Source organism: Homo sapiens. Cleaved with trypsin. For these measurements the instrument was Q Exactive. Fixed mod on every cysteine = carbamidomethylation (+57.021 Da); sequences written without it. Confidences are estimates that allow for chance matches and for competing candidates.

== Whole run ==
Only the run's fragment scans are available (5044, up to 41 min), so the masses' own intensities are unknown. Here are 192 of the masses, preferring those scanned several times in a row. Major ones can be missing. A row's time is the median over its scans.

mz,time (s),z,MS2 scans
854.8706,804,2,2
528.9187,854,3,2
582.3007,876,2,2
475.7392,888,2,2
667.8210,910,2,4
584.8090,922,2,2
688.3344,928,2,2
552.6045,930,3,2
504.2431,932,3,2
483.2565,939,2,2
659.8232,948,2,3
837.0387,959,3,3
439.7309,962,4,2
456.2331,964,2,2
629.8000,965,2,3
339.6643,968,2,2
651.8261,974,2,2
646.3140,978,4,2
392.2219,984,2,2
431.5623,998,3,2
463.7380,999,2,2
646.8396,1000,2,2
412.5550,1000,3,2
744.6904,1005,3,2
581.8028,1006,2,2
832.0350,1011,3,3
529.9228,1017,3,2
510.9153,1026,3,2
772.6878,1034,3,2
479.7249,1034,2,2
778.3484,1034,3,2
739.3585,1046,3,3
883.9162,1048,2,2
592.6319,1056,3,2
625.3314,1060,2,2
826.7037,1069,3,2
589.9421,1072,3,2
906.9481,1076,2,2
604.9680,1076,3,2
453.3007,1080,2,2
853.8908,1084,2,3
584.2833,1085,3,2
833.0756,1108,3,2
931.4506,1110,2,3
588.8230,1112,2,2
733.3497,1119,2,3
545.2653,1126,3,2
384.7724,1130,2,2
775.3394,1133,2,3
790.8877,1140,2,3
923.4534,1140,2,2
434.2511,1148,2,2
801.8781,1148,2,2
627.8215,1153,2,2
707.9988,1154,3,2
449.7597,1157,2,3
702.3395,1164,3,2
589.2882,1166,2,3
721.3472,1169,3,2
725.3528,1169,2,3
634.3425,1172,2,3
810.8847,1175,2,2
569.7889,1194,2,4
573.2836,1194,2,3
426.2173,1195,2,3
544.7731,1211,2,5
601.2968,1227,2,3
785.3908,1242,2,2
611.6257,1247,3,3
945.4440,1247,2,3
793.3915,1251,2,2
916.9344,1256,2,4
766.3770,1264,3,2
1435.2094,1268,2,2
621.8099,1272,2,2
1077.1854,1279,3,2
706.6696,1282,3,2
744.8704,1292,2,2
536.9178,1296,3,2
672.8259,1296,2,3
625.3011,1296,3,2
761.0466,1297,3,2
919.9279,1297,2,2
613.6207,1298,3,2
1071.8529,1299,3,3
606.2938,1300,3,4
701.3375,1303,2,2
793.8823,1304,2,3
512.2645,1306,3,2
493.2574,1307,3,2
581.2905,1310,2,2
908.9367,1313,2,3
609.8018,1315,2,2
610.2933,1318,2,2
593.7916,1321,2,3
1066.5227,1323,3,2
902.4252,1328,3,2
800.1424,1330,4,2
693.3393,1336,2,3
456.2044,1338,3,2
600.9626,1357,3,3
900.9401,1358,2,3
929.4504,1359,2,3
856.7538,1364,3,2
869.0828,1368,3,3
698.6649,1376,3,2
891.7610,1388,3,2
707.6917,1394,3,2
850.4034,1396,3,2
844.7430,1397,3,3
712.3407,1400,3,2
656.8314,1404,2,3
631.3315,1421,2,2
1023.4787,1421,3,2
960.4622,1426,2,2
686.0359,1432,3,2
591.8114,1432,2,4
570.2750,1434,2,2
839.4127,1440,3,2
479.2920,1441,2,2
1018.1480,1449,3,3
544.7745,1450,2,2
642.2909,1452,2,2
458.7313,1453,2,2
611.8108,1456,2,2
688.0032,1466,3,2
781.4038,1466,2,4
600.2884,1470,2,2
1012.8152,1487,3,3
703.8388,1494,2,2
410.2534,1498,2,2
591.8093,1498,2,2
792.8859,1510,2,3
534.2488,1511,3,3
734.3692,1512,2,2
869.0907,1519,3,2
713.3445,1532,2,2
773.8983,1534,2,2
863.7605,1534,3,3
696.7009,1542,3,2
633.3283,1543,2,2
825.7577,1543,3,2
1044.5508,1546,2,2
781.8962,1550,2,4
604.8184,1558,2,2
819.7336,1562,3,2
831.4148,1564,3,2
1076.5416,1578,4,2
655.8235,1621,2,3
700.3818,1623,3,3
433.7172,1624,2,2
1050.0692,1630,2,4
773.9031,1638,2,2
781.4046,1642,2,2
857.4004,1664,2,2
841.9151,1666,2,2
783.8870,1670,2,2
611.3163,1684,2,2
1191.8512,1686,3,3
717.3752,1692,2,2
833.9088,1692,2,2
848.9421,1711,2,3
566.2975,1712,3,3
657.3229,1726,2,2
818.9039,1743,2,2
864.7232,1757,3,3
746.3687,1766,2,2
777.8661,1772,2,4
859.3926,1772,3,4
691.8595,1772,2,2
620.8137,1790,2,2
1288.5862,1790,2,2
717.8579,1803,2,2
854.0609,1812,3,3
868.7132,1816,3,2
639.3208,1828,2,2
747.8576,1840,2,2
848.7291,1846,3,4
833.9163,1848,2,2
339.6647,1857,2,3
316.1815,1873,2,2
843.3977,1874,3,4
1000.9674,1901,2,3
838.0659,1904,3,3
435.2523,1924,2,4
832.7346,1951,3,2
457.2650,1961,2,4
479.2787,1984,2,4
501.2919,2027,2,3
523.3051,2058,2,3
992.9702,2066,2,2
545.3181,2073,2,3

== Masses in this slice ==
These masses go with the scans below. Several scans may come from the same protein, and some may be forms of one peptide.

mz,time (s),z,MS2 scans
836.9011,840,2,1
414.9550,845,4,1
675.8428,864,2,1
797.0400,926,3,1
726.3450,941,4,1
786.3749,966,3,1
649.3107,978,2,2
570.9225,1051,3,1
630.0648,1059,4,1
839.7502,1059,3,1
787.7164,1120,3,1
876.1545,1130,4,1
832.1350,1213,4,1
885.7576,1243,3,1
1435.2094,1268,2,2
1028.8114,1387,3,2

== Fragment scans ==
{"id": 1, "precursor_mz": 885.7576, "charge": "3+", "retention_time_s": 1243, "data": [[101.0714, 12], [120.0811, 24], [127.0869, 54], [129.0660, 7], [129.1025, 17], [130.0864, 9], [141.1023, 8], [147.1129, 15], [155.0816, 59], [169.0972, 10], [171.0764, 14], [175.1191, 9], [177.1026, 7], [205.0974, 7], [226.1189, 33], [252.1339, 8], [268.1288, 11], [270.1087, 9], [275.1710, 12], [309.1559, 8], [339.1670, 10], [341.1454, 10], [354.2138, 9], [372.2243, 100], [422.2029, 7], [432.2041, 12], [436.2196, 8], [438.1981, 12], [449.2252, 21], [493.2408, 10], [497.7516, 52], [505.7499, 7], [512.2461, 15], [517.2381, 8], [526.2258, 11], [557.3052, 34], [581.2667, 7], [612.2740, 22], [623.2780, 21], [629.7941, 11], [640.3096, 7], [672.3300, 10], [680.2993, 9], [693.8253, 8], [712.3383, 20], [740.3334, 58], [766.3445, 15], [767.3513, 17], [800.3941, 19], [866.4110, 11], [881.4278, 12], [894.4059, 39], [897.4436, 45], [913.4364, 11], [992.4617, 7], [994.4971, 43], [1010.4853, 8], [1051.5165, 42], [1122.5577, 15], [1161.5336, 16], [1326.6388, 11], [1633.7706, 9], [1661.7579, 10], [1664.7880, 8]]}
Peak assignments: 101.0714 = a2, 120.0811 = imm F, 127.0869 = int PG-28, 129.0660 = b2, 129.1025 = y1-18, 130.0864 = y1-17, 141.1023 = int AP-28, 147.1129 = y1, 155.0816 = int PG, 169.0972 = int AP, 171.0764 = int P(+15.99)G, 177.1026 = int GF-28, 205.0974 = int GF, 226.1189 = b3, 252.1339 = int PGP, 268.1288 = int GPP(+15.99), 270.1087 = int PGD, 275.1710 = y3, 309.1559 = int GPPG, 339.1670 = int P(+15.99)GPA, 341.1454 = int APGD, 354.2138 = y4-18, 372.2243 = y4, 422.2029 = int PGPP(+15.99)G, 436.2196 = int PP(+15.99)GPA, 438.1981 = int PPGAD, 449.2252 = y10^2+, 493.2408 = int PP(+15.99)GPAG, 497.7516 = y11^2+, 526.2258 = int PGADGQ, 557.3052 = y6, 581.2667 = b13^2+, 612.2740 = int PGDRGE, 629.7941 = b14^2+, 672.3300 = y7, 693.8253 = b16^2+, 712.3383 = a8, 740.3334 = b8, 767.3513 = b17^2+, 800.3941 = y9, 866.4110 = a10, 881.4278 = y20^2+, 894.4059 = b10, 897.4436 = y10, 992.4617 = b23^2+, 994.4971 = y11, 1051.5165 = y12, 1122.5577 = y13, 1161.5336 = b13, 1326.6388 = y15, 1633.7706 = a19, 1661.7579 = b19, 1664.7880 = y19
Peptide candidates:
1. GAPGDRGEPGPP(+15.99)GPAGFAGPPGADGQPGAK - 70%
Source protein: Collagen alpha-1(I) chain (COL1A1, P02452), if the peptide is right

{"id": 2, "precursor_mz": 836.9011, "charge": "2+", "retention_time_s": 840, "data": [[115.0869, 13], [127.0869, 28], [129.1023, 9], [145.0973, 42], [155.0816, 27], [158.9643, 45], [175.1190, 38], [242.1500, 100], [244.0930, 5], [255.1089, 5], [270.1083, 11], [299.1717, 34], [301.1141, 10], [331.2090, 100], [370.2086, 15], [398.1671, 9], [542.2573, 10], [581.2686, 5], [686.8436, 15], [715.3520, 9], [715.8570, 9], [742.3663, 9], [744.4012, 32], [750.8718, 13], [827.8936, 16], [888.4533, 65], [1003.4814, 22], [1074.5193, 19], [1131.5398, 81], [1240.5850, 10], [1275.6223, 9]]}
Peak assignments: 175.1190 = y1, 242.1500 = int P(+15.99)K, 244.0930 = b3, 299.1717 = int GP(+15.99)K, 301.1141 = b4, 331.2090 = y3, 370.2086 = int AGP(+15.99)K, 542.2573 = b6, 581.2686 = b7-18, 686.8436 = y14^2+, 715.3520 = y15^2+, 715.8570 = y15^2+ 13C, 742.3663 = y16-17^2+, 744.4012 = y7, 750.8718 = y16^2+, 827.8936 = p-18^2+, 888.4533 = y9, 1003.4814 = y10, 1074.5193 = y11, 1131.5398 = y12
Peptide candidates:
1. GDAGP(+15.99)KGADGSP(+15.99)GKDGVR - 45%
Source protein: Collagen alpha-1(I) chain (COL1A1, P02452), if the peptide is right

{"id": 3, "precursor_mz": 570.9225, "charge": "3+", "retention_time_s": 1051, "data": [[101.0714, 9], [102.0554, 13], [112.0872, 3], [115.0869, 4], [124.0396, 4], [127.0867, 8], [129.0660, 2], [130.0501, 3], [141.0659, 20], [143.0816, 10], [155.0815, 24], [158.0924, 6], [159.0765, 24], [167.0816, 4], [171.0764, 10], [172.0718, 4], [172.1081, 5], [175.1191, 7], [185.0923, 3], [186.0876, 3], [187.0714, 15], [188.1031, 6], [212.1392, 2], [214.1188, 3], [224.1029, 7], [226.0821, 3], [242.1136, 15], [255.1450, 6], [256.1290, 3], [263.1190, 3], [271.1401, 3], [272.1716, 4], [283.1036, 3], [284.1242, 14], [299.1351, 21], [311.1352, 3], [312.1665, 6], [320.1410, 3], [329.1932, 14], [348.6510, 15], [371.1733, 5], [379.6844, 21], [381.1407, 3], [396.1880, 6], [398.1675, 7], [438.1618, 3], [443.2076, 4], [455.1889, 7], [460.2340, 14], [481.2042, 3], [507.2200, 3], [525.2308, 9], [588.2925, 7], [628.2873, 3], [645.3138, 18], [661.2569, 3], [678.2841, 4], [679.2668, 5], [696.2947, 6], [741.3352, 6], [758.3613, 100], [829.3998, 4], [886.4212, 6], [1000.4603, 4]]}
Peak assignments: 101.0714 = imm Q, 102.0554 = imm E, 112.0872 = imm R-17, 127.0867 = int PG-28, 129.0660 = int GA, 143.0816 = int P(+15.99)G-28, 155.0815 = int PG, 158.0924 = y1-17, 159.0765 = a2, 167.0816 = int SP-18, 171.0764 = int P(+15.99)G, 172.0718 = int NG, 175.1191 = y1, 185.0923 = int SP, 186.0876 = int GQ, 187.0714 = b2, 224.1029 = int PGS-18, 242.1136 = int PGS, 255.1450 = y2-17, 256.1290 = a3, 272.1716 = y2, 284.1242 = b3, 299.1351 = int P(+15.99)GQ, 312.1665 = y3-17, 329.1932 = y3, 371.1733 = y7-17^2+, 379.6844 = y7^2+, 396.1880 = int PGSPG, 398.1675 = int PGEN, 443.2076 = y4-17, 455.1889 = int PGENG, 460.2340 = y4, 507.2200 = b6-18, 525.2308 = b6, 588.2925 = y5, 628.2873 = y6-17, 645.3138 = y6, 741.3352 = y7-17, 758.3613 = y7, 829.3998 = y8, 886.4212 = y9, 1000.4603 = y10
Peptide candidates:
1. GEPGSPGENGAP(+15.99)GQMGPR - 99%
Source protein: Collagen alpha-1(I) chain (COL1A1, P02452)

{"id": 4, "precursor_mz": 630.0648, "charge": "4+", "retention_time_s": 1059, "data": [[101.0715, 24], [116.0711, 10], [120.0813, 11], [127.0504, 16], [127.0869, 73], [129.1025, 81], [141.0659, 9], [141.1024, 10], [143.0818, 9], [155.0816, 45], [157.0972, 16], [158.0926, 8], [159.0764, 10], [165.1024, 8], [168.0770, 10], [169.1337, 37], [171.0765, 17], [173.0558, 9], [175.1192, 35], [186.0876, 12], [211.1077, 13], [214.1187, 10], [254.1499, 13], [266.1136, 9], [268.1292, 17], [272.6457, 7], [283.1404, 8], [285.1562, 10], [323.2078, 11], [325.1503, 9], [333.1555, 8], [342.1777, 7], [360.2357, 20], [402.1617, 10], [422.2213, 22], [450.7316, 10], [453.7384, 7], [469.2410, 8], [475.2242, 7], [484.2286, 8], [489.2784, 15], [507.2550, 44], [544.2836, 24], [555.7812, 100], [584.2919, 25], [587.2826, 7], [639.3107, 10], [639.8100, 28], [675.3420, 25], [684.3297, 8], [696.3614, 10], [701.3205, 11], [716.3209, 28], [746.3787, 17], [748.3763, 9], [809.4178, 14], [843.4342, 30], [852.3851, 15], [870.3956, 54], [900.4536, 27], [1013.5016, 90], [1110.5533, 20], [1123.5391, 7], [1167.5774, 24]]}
Peak assignments: 101.0715 = imm Q, 127.0869 = int PG-28, 129.1025 = int VG-28, 141.0659 = int TG-18, 143.0818 = int P(+15.99)G-28, 155.0816 = int PG, 157.0972 = int VG, 158.0926 = y1-17, 159.0764 = int TG, 171.0765 = int P(+15.99)G, 173.0558 = b2, 175.1192 = y1, 186.0876 = int QG, 211.1077 = int PP(+15.99), 254.1499 = int GPV, 268.1292 = int GPP(+15.99), 283.1404 = int QGP, 285.1562 = int GVQ, 325.1503 = int GPP(+15.99)G, 342.1777 = int GVQG, 360.2357 = y3, 402.1617 = b5, 422.2213 = y8^2+, 450.7316 = y9^2+, 475.2242 = b11-18^2+, 484.2286 = b11^2+, 489.2784 = y4, 507.2550 = y10^2+, 555.7812 = y11^2+, 584.2919 = y12^2+, 587.2826 = b7, 639.3107 = y13-18^2+, 639.8100 = y13-17^2+, 675.3420 = y6, 716.3209 = b8, 746.3787 = y7, 843.4342 = y8, 852.3851 = b10-18, 870.3956 = b10, 900.4536 = y9, 1013.5016 = y10, 1110.5533 = y11, 1123.5391 = b13, 1167.5774 = y12
Peptide candidates:
1. GDTGAKGEPGPVGVQGPP(+15.99)GPAGEEGKR - 90%
Source protein: Collagen alpha-1(I) chain (COL1A1, P02452)

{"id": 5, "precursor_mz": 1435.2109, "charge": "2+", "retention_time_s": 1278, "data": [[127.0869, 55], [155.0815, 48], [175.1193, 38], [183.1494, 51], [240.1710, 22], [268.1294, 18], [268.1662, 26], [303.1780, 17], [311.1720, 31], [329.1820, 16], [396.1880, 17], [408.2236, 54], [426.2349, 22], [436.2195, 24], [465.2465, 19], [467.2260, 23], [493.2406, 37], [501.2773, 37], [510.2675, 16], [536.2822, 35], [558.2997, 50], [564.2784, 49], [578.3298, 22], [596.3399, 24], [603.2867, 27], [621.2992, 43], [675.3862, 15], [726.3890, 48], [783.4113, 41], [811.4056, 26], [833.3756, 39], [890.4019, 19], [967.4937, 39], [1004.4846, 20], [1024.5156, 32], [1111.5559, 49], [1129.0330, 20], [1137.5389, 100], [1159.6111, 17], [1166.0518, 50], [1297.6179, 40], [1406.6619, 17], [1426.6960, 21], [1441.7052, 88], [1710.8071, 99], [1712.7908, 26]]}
Peak assignments: 127.0869 = int GP-28, 155.0815 = int GP, 175.1193 = y1, 268.1294 = int GPP(+15.99), 268.1662 = int GPI, 303.1780 = y3, 311.1720 = b4-18, 329.1820 = b4, 396.1880 = int P(+15.99)GPAG, 408.2236 = b5-18, 426.2349 = b5, 436.2195 = int PP(+15.99)GPA, 467.2260 = int P(+15.99)GPAGA, 493.2406 = int PP(+15.99)GPAG, 501.2773 = y5, 558.2997 = y6, 578.3298 = b7-18, 596.3399 = b7, 675.3862 = b8-18, 726.3890 = y8, 783.4113 = y9, 967.4937 = y11, 1024.5156 = y12, 1111.5559 = y13, 1129.0330 = y26-17^2+, 1137.5389 = y26^2+, 1159.6111 = b14, 1166.0518 = y27^2+, 1297.6179 = y15, 1426.6960 = p-17^2+, 1710.8071 = y19
Peptide candidates:
1. GLTGPIGPP(+15.99)GPAGAP(+15.99)GDKGESGPSGPAGPTGAR - 35%
Source protein: Collagen alpha-1(I) chain (COL1A1, P02452), if the peptide is right

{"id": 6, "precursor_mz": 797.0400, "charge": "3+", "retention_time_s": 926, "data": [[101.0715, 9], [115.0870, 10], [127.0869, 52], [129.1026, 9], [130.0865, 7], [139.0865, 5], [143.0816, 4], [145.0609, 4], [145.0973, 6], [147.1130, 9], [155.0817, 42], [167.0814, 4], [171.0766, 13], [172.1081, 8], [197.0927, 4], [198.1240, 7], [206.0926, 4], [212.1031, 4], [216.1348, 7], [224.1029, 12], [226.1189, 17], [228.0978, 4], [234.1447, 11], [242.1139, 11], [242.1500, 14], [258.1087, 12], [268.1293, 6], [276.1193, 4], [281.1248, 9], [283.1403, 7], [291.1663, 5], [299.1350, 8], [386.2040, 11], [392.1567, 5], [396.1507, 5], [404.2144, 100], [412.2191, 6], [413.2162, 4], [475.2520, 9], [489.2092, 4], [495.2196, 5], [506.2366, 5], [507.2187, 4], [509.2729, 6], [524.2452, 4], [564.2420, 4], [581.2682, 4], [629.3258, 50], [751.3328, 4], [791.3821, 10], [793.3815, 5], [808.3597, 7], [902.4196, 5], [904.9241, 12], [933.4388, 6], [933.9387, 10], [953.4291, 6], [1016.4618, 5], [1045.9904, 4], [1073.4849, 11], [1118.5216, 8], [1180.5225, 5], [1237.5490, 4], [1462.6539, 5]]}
Peak assignments: 101.0715 = imm Q, 127.0869 = a2, 129.1026 = y1-18, 130.0865 = y1-17, 143.0816 = int GP(+15.99)-28, 145.0609 = int SG, 147.1130 = y1, 155.0817 = b2, 171.0766 = int GP(+15.99), 198.1240 = int PQ-28, 212.1031 = int GGP, 216.1348 = y2-18, 224.1029 = b3-18, 226.1189 = int PQ, 228.0978 = int GP(+15.99)G, 234.1447 = y2, 242.1139 = b3, 242.1500 = int P(+15.99)K, 258.1087 = int P(+15.99)GS, 268.1293 = int GPP(+15.99), 281.1248 = b4-18, 283.1403 = int GPQ, 291.1663 = y3, 299.1350 = b4, 386.2040 = y4-18, 404.2144 = y4, 412.2191 = int P(+15.99)GP(+15.99)K, 413.2162 = int P(+15.99)KGN, 475.2520 = y5, 495.2196 = int P(+15.99)GGPP(+15.99)G, 506.2366 = b6-18, 507.2187 = b6-17, 509.2729 = int PP(+15.99)GP(+15.99)K, 524.2452 = b6, 564.2420 = b7-17, 581.2682 = b7, 629.3258 = y7, 751.3328 = b9, 791.3821 = y17^2+, 808.3597 = b10, 902.4196 = y10, 904.9241 = y20^2+, 933.4388 = y21^2+, 933.9387 = y21^2+ 13C, 1016.4618 = y11, 1045.9904 = y23^2+, 1073.4849 = y12
Peptide candidates:
1. GPSGPQGP(+15.99)GGPP(+15.99)GP(+15.99)KGNSGEPGAP(+15.99)GSK - 35%
2. GPSGPQGP(+15.99)GGP(+15.99)P(+15.99)GPKGNSGEPGAP(+15.99)GSK - 35%
The doubt is over which residue is modified.
Source protein: Collagen alpha-1(I) chain (COL1A1, P02452), if the peptide is right

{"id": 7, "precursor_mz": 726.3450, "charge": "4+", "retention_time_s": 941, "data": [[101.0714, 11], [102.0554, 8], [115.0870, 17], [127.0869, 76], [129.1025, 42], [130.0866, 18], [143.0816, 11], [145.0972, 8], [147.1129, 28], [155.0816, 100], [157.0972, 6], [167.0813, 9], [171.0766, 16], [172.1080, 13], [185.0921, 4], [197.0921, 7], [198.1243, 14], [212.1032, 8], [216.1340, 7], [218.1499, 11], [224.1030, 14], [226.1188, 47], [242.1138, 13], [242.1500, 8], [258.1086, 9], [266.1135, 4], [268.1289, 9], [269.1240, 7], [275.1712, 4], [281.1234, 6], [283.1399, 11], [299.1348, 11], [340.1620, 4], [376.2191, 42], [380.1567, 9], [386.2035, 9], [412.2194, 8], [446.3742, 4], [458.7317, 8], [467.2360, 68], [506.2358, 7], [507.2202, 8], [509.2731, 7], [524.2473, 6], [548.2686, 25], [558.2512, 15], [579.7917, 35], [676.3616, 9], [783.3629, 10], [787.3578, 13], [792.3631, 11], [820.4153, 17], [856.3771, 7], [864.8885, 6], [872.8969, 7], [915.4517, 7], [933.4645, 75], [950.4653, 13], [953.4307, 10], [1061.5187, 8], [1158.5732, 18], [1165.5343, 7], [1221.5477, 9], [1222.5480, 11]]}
Peak assignments: 101.0714 = imm Q, 102.0554 = imm E, 127.0869 = a2, 129.1025 = y1-18, 130.0866 = y1-17, 143.0816 = int GP(+15.99)-28, 147.1129 = y1, 155.0816 = b2, 157.0972 = int PS-28, 167.0813 = int PS-18, 171.0766 = int GP(+15.99), 185.0921 = int PS, 198.1243 = int PQ-28, 212.1032 = int GGP, 216.1340 = int SK, 218.1499 = y2, 224.1030 = b3-18, 226.1188 = int PQ, 242.1138 = b3, 258.1086 = int P(+15.99)GS, 268.1289 = int GPP(+15.99), 275.1712 = y3, 281.1234 = b4-18, 283.1399 = int GPQ, 299.1348 = b4, 340.1620 = int GPQG, 376.2191 = y4, 386.2035 = int P(+15.99)GSK, 467.2360 = y10^2+, 506.2358 = b6-18, 507.2202 = b6-17, 524.2473 = b6, 548.2686 = y6, 558.2512 = int P(+15.99)GSKGD, 579.7917 = y13^2+, 676.3616 = y7, 820.4153 = y9, 872.8969 = b20^2+, 915.4517 = y10-18, 933.4645 = y10, 1061.5187 = y12, 1158.5732 = y13
Peptide candidates:
1. GPSGPQGP(+15.99)GGPP(+15.99)GPKGNSGEPGAP(+15.99)GSKGDTGAK - 15%
2. GPSGPQGPGGPP(+15.99)GP(+15.99)KGNSGEPGAP(+15.99)GSKGDTGAK - 10%
3. GPSGPQGPGGP(+15.99)P(+15.99)GPKGNSGEPGAP(+15.99)GSKGDTGAK - 10%
The doubt is over which residue is modified.
Source protein: Collagen alpha-1(I) chain (COL1A1, P02452), if the peptide is right

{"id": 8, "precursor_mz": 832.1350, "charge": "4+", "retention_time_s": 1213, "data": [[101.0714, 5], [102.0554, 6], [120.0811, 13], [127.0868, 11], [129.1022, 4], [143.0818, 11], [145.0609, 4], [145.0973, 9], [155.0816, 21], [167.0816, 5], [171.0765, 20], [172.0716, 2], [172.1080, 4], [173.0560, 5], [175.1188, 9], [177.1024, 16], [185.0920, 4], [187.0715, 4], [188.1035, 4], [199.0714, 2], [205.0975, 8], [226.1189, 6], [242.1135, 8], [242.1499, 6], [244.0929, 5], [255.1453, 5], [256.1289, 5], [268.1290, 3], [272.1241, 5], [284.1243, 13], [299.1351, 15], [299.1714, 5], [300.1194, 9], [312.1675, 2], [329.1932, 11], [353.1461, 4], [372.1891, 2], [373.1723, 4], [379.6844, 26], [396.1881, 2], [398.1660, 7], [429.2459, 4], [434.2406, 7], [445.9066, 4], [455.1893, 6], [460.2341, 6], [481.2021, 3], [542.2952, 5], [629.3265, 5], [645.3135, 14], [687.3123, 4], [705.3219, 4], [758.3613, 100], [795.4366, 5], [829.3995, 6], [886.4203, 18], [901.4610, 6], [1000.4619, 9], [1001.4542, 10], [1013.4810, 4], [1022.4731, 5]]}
Peak assignments: 101.0714 = imm Q, 102.0554 = imm E, 120.0811 = imm F, 127.0868 = int GP-28, 143.0818 = int P(+15.99)G-28, 145.0609 = int SG, 155.0816 = int GP, 171.0765 = int P(+15.99)G, 172.0716 = int NG, 173.0560 = int DG, 175.1188 = y1, 177.1024 = a2, 185.0920 = int AP(+15.99), 187.0715 = int DA, 205.0975 = b2, 226.1189 = int AGP, 242.1135 = int GAP(+15.99), 244.0929 = int EN, 255.1453 = y2-17, 299.1351 = int P(+15.99)GQ, 300.1194 = int GEP(+15.99), 312.1675 = y3-17, 329.1932 = y3, 372.1891 = int DGAK, 373.1723 = int SGLD, 379.6844 = y7^2+, 460.2341 = y4, 645.3135 = y6, 687.3123 = b8-18, 705.3219 = b8, 758.3613 = y7, 829.3995 = y8, 886.4203 = y9, 1000.4619 = y10
Peptide candidates:
1. GFSGLDGAKGDAGPAGPKGEP(+15.99)GSP(+15.99)GENGAP(+15.99)GQMGPR - 30%
Source protein: Collagen alpha-1(I) chain (COL1A1, P02452), if the peptide is right

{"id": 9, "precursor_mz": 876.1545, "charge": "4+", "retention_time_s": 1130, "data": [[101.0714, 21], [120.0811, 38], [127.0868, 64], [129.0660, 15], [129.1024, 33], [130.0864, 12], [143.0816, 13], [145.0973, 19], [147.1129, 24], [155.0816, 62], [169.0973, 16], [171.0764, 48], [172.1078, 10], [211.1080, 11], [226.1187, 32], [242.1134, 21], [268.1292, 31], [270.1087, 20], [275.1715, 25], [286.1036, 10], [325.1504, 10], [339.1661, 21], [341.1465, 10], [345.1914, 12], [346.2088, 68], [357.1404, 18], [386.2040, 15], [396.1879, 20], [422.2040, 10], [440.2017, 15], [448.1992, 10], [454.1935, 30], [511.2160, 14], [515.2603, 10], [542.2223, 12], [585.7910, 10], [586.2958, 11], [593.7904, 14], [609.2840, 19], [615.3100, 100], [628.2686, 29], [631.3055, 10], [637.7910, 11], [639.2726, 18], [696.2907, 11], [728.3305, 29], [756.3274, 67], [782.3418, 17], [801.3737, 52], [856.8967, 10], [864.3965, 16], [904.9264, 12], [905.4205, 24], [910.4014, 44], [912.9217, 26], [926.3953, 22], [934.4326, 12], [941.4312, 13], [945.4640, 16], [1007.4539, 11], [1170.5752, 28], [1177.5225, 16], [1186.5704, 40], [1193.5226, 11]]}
Peak assignments: 101.0714 = a2, 120.0811 = imm F, 129.0660 = b2, 129.1024 = y1-18, 130.0864 = y1-17, 147.1129 = y1, 226.1187 = int GPA, 242.1134 = b3, 268.1292 = int GPP(+15.99), 275.1715 = y3, 286.1036 = int P(+15.99)GD, 325.1504 = int GPP(+15.99)G, 339.1661 = int P(+15.99)GPA, 341.1465 = int GEPG, 346.2088 = y4, 357.1404 = int AP(+15.99)GD, 386.2040 = int AKGE, 396.1879 = int P(+15.99)GPAG, 422.2040 = int PGPP(+15.99)G, 454.1935 = int PP(+15.99)GAD, 511.2160 = int PP(+15.99)GADG, 542.2223 = int P(+15.99)GADGQ, 593.7904 = y13^2+, 628.2686 = int P(+15.99)GDRGE, 631.3055 = y7, 637.7910 = b14^2+, 728.3305 = a8, 756.3274 = b8, 864.3965 = y19^2+, 910.4014 = b10, 912.9217 = y20^2+, 941.4312 = y21^2+, 945.4640 = y10, 1007.4539 = b11, 1177.5225 = b13, 1186.5704 = y13
Peptide candidates:
1. GAP(+15.99)GDRGEPGPP(+15.99)GPAGFAGPP(+15.99)GADGQP(+15.99)GAKGEP(+15.99)GDAGAK - 35%
Source protein: Collagen alpha-1(I) chain (COL1A1, P02452), if the peptide is right

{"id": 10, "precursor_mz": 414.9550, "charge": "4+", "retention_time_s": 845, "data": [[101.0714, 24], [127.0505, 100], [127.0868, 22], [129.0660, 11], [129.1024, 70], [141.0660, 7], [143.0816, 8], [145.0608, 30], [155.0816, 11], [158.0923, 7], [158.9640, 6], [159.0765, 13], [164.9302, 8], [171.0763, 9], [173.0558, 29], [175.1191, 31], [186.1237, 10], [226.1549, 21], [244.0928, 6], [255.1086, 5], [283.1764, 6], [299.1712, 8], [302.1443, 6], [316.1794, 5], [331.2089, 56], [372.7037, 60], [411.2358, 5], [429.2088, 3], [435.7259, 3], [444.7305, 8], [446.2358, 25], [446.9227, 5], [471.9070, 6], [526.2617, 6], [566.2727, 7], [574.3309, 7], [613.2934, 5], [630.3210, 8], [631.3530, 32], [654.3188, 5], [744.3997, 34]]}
Peak assignments: 101.0714 = int AG-28, 127.0868 = int GP-28, 129.0660 = int AG, 143.0816 = int P(+15.99)G-28, 145.0608 = a2, 155.0816 = int GP, 158.0923 = y1-17, 171.0763 = int P(+15.99)G, 173.0558 = b2, 175.1191 = y1, 186.1237 = int KG, 226.1549 = int PK, 244.0928 = b3, 283.1764 = int GPK, 299.1712 = int P(+15.99)GK, 316.1794 = y6^2+, 331.2089 = y3, 372.7037 = y7^2+, 429.2088 = y4-17, 435.7259 = y9-18^2+, 444.7305 = y9^2+, 446.2358 = y4, 471.9070 = y15^3+, 526.2617 = b6, 566.2727 = y12^2+, 574.3309 = y5, 630.3210 = y13^2+, 631.3530 = y6, 654.3188 = b8, 744.3997 = y7
Peptide candidates:
1. GDAGPKGADGSP(+15.99)GKDGVR - 90%
Source protein: Collagen alpha-1(I) chain (COL1A1, P02452)

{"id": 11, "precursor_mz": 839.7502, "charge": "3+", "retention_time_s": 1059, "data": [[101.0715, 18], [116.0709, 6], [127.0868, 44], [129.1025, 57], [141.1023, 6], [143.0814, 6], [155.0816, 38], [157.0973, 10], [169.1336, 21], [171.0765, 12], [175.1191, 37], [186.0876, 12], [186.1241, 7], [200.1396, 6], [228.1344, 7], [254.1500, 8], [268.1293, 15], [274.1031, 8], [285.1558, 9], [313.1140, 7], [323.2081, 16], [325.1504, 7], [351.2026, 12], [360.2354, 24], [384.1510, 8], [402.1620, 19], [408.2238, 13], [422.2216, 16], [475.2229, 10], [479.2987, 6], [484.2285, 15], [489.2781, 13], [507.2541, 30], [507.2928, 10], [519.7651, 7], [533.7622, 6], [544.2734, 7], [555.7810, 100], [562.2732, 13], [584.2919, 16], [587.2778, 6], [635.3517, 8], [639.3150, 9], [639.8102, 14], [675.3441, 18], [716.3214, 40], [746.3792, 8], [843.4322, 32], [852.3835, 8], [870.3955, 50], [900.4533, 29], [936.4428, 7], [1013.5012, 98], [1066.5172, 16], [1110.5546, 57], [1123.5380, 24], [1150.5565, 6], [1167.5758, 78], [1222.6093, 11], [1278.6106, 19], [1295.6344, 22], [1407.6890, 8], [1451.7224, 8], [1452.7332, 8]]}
Same neutral mass as scan 4, at another charge and at about the same time. Shared peaks include that scan's y8^2+, y9, y10, y10^2+, y11, y11^2+, y12 and y12^2+.
Peak assignments: 101.0715 = imm Q, 127.0868 = int PG-28, 129.1025 = int VG-28, 143.0814 = int P(+15.99)G-28, 155.0816 = int PG, 157.0973 = int VG, 171.0765 = int P(+15.99)G, 175.1191 = y1, 186.0876 = int QG, 186.1241 = int KG, 200.1396 = int AK, 228.1344 = int VQ, 254.1500 = int GPV, 268.1293 = int GPP(+15.99), 274.1031 = b3, 285.1558 = int GVQ, 313.1140 = b4-18, 325.1504 = int GPP(+15.99)G, 351.2026 = int PGPV, 360.2354 = y3, 384.1510 = b5-18, 402.1620 = b5, 408.2238 = int PGPVG, 422.2216 = y8^2+, 475.2229 = b11-18^2+, 484.2285 = b11^2+, 489.2781 = y4, 507.2541 = y10^2+, 507.2928 = int PGPVGV, 533.7622 = b12^2+, 555.7810 = y11^2+, 562.2732 = b13^2+, 584.2919 = y12^2+, 587.2778 = b7, 639.3150 = y13-18^2+, 639.8102 = y13-17^2+, 675.3441 = y6, 716.3214 = b8, 746.3792 = y7, 843.4322 = y8, 852.3835 = b10-18, 870.3955 = b10, 900.4533 = y9, 1013.5012 = y10, 1066.5172 = b12, 1110.5546 = y11, 1123.5380 = b13, 1150.5565 = y12-17, 1167.5758 = y12, 1222.6093 = b14, 1278.6106 = y13-17, 1295.6344 = y13, 1407.6890 = b16, 1451.7224 = y15, 1452.7332 = y15 13C
Peptide candidates:
1. GDTGAKGEPGPVGVQGPP(+15.99)GPAGEEGKR - 90%
Source protein: Collagen alpha-1(I) chain (COL1A1, P02452)

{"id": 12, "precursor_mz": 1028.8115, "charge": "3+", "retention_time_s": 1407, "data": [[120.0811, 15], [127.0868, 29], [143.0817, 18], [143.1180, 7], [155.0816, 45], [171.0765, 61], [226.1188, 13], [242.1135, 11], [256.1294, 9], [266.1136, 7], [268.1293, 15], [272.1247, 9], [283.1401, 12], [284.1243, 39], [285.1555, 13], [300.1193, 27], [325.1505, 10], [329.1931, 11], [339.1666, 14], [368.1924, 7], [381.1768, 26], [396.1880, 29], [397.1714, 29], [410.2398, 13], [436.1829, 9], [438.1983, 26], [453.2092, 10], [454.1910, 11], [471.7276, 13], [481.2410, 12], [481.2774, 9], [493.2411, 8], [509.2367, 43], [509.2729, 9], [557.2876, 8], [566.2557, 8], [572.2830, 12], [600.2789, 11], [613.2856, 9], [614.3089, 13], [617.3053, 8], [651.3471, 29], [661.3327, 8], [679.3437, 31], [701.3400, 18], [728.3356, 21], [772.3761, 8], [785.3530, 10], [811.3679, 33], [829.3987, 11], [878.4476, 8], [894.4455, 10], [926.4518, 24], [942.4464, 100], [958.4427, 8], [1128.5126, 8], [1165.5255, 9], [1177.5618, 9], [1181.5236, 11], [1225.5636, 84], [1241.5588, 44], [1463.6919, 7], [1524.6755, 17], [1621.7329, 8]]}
Peak assignments: 120.0811 = imm F, 143.1180 = a2, 242.1135 = int P(+15.99)GA, 266.1136 = int GEP-18, 268.1293 = int P(+15.99)GP, 283.1401 = int GPQ, 284.1243 = int GEP, 300.1193 = int P(+15.99)GE, 325.1505 = int GPP(+15.99)G, 329.1931 = y3, 339.1666 = int PP(+15.99)GA, 381.1768 = int P(+15.99)GPP(+15.99), 396.1880 = int P(+15.99)GPQ, 397.1714 = int PP(+15.99)GE, 438.1983 = int P(+15.99)GPP(+15.99)G, 453.2092 = int P(+15.99)GPQG, 454.1910 = int P(+15.99)GEPG, 471.7276 = y10^2+, 509.2367 = int P(+15.99)GPP(+15.99)GA, 557.2876 = y5, 600.2789 = int P(+15.99)GPQGF, 613.2856 = y13^2+, 614.3089 = y6, 651.3471 = a8, 661.3327 = b8-18, 679.3437 = b8, 701.3400 = y7, 772.3761 = y8, 811.3679 = y17^2+, 829.3987 = y9, 942.4464 = y10, 1128.5126 = y12, 1225.5636 = y13, 1463.6919 = b16, 1524.6755 = y16, 1621.7329 = y17
Peptide candidates:
1. GLP(+15.99)GPP(+15.99)GAP(+15.99)GPQGFQGPP(+15.99)GEPGEP(+15.99)GASGPMGPR - 30%
Source protein: Collagen alpha-1(I) chain (COL1A1, P02452), if the peptide is right

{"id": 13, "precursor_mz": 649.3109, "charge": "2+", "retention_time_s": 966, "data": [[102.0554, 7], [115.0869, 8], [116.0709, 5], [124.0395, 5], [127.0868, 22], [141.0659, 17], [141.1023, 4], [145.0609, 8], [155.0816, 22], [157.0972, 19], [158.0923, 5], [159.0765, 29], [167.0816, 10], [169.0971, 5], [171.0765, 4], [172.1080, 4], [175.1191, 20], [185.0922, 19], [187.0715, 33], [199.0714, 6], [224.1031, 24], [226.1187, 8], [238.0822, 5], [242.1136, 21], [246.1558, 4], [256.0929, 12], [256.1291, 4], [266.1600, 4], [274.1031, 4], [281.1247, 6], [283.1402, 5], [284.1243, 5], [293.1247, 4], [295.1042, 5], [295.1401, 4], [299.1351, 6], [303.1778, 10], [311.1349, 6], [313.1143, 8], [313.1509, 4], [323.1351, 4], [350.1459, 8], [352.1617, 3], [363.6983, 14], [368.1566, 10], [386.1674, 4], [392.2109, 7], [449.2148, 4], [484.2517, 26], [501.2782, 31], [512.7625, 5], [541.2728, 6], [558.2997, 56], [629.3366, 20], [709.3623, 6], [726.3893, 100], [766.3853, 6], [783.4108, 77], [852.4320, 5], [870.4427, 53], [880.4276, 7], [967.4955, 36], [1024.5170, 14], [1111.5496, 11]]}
Peak assignments: 102.0554 = imm E, 127.0868 = int GP-28, 141.1023 = int PA-28, 145.0609 = int SG, 155.0816 = int GP, 157.0972 = int PS-28, 158.0923 = y1-17, 159.0765 = a2, 167.0816 = int PS-18, 169.0971 = int PA, 175.1191 = y1, 185.0922 = int PS, 187.0715 = b2, 224.1031 = int SGP-18, 226.1187 = int GPA, 242.1136 = int SGP, 246.1558 = y2, 256.0929 = b3-18, 256.1291 = int GPT, 274.1031 = b3, 283.1402 = int GPAG, 299.1351 = int GPSG, 303.1778 = y3, 313.1143 = b4-18, 313.1509 = int SGPA, 363.6983 = y8^2+, 392.2109 = y9^2+, 484.2517 = y11^2+, 501.2782 = y5, 512.7625 = y12^2+, 541.2728 = y6-17, 558.2997 = y6, 629.3366 = y7, 709.3623 = y8-17, 726.3893 = y8, 766.3853 = y9-17, 783.4108 = y9, 852.4320 = y10-18, 870.4427 = y10, 967.4955 = y11, 1024.5170 = y12, 1111.5496 = y13
Peptide candidates:
1. GESGPSGPAGPTGAR - 99%
Source protein: Collagen alpha-1(I) chain (COL1A1, P02452)

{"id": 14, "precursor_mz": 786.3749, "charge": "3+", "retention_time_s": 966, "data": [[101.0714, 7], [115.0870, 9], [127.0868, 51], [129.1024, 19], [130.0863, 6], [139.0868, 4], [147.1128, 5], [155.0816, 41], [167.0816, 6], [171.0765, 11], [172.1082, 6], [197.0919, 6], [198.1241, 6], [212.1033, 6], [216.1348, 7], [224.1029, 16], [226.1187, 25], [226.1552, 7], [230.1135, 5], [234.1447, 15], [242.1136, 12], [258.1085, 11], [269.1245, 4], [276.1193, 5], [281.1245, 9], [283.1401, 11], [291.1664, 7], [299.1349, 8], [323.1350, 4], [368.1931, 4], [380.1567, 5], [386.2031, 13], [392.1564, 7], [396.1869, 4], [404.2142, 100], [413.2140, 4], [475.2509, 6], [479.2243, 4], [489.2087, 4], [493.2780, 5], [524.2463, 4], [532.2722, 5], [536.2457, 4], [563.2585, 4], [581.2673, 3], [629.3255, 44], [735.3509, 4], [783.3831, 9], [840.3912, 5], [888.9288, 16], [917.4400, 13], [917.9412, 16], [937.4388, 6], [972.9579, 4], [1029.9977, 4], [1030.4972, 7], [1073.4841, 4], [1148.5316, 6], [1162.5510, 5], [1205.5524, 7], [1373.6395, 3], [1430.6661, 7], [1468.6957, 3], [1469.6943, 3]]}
Peak assignments: 101.0714 = imm Q, 127.0868 = a2, 129.1024 = y1-18, 130.0863 = y1-17, 147.1128 = y1, 155.0816 = b2, 171.0765 = int P(+15.99)G, 198.1241 = int PQ-28, 212.1033 = int GPG, 216.1348 = y2-18, 224.1029 = b3-18, 226.1187 = int PQ, 226.1552 = int PK, 234.1447 = y2, 242.1136 = b3, 258.1085 = int P(+15.99)GS, 269.1245 = int GPGG, 281.1245 = b4-18, 283.1401 = int GPQ, 291.1664 = y3, 299.1349 = b4, 368.1931 = a5, 386.2031 = y4-18, 396.1869 = b5, 404.2142 = y4, 475.2509 = y5, 479.2243 = int PGGPP(+15.99)G, 493.2780 = int PP(+15.99)GPK, 524.2463 = b6, 532.2722 = y6, 563.2585 = b7-18, 581.2673 = b7, 629.3255 = y7, 783.3831 = y17^2+, 888.9288 = y20^2+, 917.4400 = y21^2+, 917.9412 = y21^2+ 13C, 972.9579 = y22-17^2+, 1029.9977 = y23^2+, 1030.4972 = y23^2+ 13C, 1073.4841 = y12, 1468.6957 = y16, 1469.6943 = y16 13C
Peptide candidates:
1. GPSGPQGPGGPP(+15.99)GPKGNSGEPGAP(+15.99)GSK - 65%
Source protein: Collagen alpha-1(I) chain (COL1A1, P02452), if the peptide is right

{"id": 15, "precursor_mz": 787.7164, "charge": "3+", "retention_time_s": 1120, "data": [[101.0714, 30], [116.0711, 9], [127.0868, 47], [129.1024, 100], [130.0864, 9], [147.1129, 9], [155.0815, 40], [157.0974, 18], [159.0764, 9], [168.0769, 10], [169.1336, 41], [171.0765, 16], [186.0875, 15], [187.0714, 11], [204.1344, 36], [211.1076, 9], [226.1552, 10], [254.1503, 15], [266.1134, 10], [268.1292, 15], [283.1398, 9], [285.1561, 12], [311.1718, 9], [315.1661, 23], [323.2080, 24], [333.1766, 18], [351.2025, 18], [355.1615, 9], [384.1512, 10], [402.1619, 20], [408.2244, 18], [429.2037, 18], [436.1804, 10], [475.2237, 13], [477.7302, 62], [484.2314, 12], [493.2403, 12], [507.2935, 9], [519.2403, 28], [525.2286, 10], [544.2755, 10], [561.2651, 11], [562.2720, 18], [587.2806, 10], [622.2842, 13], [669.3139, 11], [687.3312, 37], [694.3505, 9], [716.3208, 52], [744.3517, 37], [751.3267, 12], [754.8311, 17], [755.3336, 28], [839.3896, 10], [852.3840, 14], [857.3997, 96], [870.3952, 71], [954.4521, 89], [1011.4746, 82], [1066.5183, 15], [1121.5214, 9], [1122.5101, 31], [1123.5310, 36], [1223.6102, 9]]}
Compared with scan 11, this peptide measures about 156.10 Da lighter. Recurring here: scan 11's b5, b7, b8, b10, b11^2+, b12, b13 and b13^2+. Moved by the same mass: that scan's y3 to 204.1344 (y2 here), y4 to 333.1766 (y3 here), y6 to 519.2403 (y5 here), y8 to 687.3312 (y7 here), y9 to 744.3517 (y8 here).
Peak assignments: 101.0714 = imm Q, 127.0868 = int PG-28, 129.1024 = y1-18, 130.0864 = y1-17, 147.1129 = y1, 155.0815 = int PG, 157.0974 = int VG, 159.0764 = int TG, 171.0765 = int P(+15.99)G, 186.0875 = int QG, 187.0714 = int GE, 204.1344 = y2, 211.1076 = int PP(+15.99), 254.1503 = int GPV, 268.1292 = int GPP(+15.99), 283.1398 = int QGP, 285.1561 = int GVQ, 311.1718 = int GPVG, 315.1661 = y3-18, 333.1766 = y3, 351.2025 = int PGPV, 355.1615 = int PAGE, 384.1512 = b5-18, 402.1619 = b5, 408.2244 = int PGPVG, 429.2037 = y9^2+, 475.2237 = b11-18^2+, 477.7302 = y10^2+, 484.2314 = b11^2+, 493.2403 = int PP(+15.99)GPAG, 507.2935 = int PGPVGV, 519.2403 = y5, 525.2286 = int P(+15.99)GPAGE, 561.2651 = y12-18^2+, 562.2720 = b13^2+, 587.2806 = b7, 669.3139 = y7-18, 687.3312 = y7, 716.3208 = b8, 744.3517 = y8, 839.3896 = y9-18, 852.3840 = b10-18, 857.3997 = y9, 870.3952 = b10, 954.4521 = y10, 1011.4746 = y11, 1066.5183 = b12, 1121.5214 = y12-18, 1122.5101 = y12-17, 1123.5310 = b13
Peptide candidates:
1. GDTGAKGEPGPVGVQGPP(+15.99)GPAGEEGK - 75%
Source protein: Collagen alpha-1(I) chain (COL1A1, P02452), if the peptide is right

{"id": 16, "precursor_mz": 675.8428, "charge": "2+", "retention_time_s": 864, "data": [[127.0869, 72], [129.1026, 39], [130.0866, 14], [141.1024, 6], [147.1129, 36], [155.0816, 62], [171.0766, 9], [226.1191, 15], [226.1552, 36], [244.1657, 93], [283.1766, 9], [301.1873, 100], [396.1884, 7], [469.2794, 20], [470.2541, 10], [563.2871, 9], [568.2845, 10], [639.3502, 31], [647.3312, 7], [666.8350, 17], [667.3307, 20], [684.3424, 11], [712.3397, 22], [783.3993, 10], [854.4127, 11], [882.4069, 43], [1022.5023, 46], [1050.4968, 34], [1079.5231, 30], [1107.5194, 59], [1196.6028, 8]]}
Peak assignments: 127.0869 = a2, 129.1026 = y1-18, 130.0866 = y1-17, 147.1129 = y1, 155.0816 = b2, 171.0766 = int P(+15.99)G, 226.1191 = b3, 226.1552 = y2-18, 244.1657 = y2, 283.1766 = y3-18, 301.1873 = y3, 396.1884 = int P(+15.99)GPAG, 469.2794 = y5, 470.2541 = y10^2+, 563.2871 = y12^2+, 568.2845 = b6, 639.3502 = y7, 647.3312 = y14^2+, 666.8350 = p-18^2+, 667.3307 = p-17^2+, 684.3424 = a8, 712.3397 = b8, 783.3993 = y9, 854.4127 = a10, 882.4069 = b10, 1022.5023 = a12, 1050.4968 = b12, 1079.5231 = a13, 1107.5194 = b13, 1196.6028 = y13
Peptide candidates:
1. GPAGERGSP(+15.99)GPAGPK - 75%
Source protein: Collagen alpha-1(I) chain (COL1A1, P02452), if the peptide is right

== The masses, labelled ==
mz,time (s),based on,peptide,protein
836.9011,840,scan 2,GDAGP(+15.99)KGADGSP(+15.99)GKDGVR (only a guess),"COL1A1, if the peptide is right"
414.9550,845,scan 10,GDAGPKGADGSP(+15.99)GKDGVR,COL1A1
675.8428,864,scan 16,GPAGERGSP(+15.99)GPAGPK (uncertain),"COL1A1, if the peptide is right"
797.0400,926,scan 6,GPSGPQGP(+15.99)GGPP(+15.99)GP(+15.99)KGNSGEPGAP(+15.99)GSK (only a guess),"COL1A1, if the peptide is right"
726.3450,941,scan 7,GPSGPQGP(+15.99)GGPP(+15.99)GPKGNSGEPGAP(+15.99)GSKGDTGAK (only a guess),"COL1A1, if the peptide is right"
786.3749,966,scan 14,GPSGPQGPGGPP(+15.99)GPKGNSGEPGAP(+15.99)GSK (uncertain),"COL1A1, if the peptide is right"
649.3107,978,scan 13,GESGPSGPAGPTGAR,COL1A1
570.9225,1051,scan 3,GEPGSPGENGAP(+15.99)GQMGPR,COL1A1
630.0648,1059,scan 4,GDTGAKGEPGPVGVQGPP(+15.99)GPAGEEGKR,COL1A1
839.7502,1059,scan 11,GDTGAKGEPGPVGVQGPP(+15.99)GPAGEEGKR,COL1A1
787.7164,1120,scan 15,GDTGAKGEPGPVGVQGPP(+15.99)GPAGEEGK (uncertain),"COL1A1, if the peptide is right"
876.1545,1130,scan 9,GAP(+15.99)GDRGEPGPP(+15.99)GPAGFAGPP(+15.99)GADGQP(+15.99)GAKGEP(+15.99)GDAGAK (only a guess),"COL1A1, if the peptide is right"
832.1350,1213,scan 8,GFSGLDGAKGDAGPAGPKGEP(+15.99)GSP(+15.99)GENGAP(+15.99)GQMGPR (only a guess),"COL1A1, if the peptide is right"
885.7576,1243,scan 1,GAPGDRGEPGPP(+15.99)GPAGFAGPPGADGQPGAK (uncertain),"COL1A1, if the peptide is right"
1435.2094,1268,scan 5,GLTGPIGPP(+15.99)GPAGAP(+15.99)GDKGESGPSGPAGPTGAR (only a guess),"COL1A1, if the peptide is right"
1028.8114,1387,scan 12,GLP(+15.99)GPP(+15.99)GAP(+15.99)GPQGFQGPP(+15.99)GEPGEP(+15.99)GASGPMGPR (only a guess),"COL1A1, if the peptide is right"

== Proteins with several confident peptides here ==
- Scans 3, 4, 10, 11 and 13: 4 peptides of Collagen alpha-1(I) chain (COL1A1, P02452). These scans cover residues 287-304, 443-469, 746-763 and 782-796 of its 1464 residues. Scans 1, 2, 5, 6, 7, 8, 9, 12, 14, 15 and 16 may belong here too.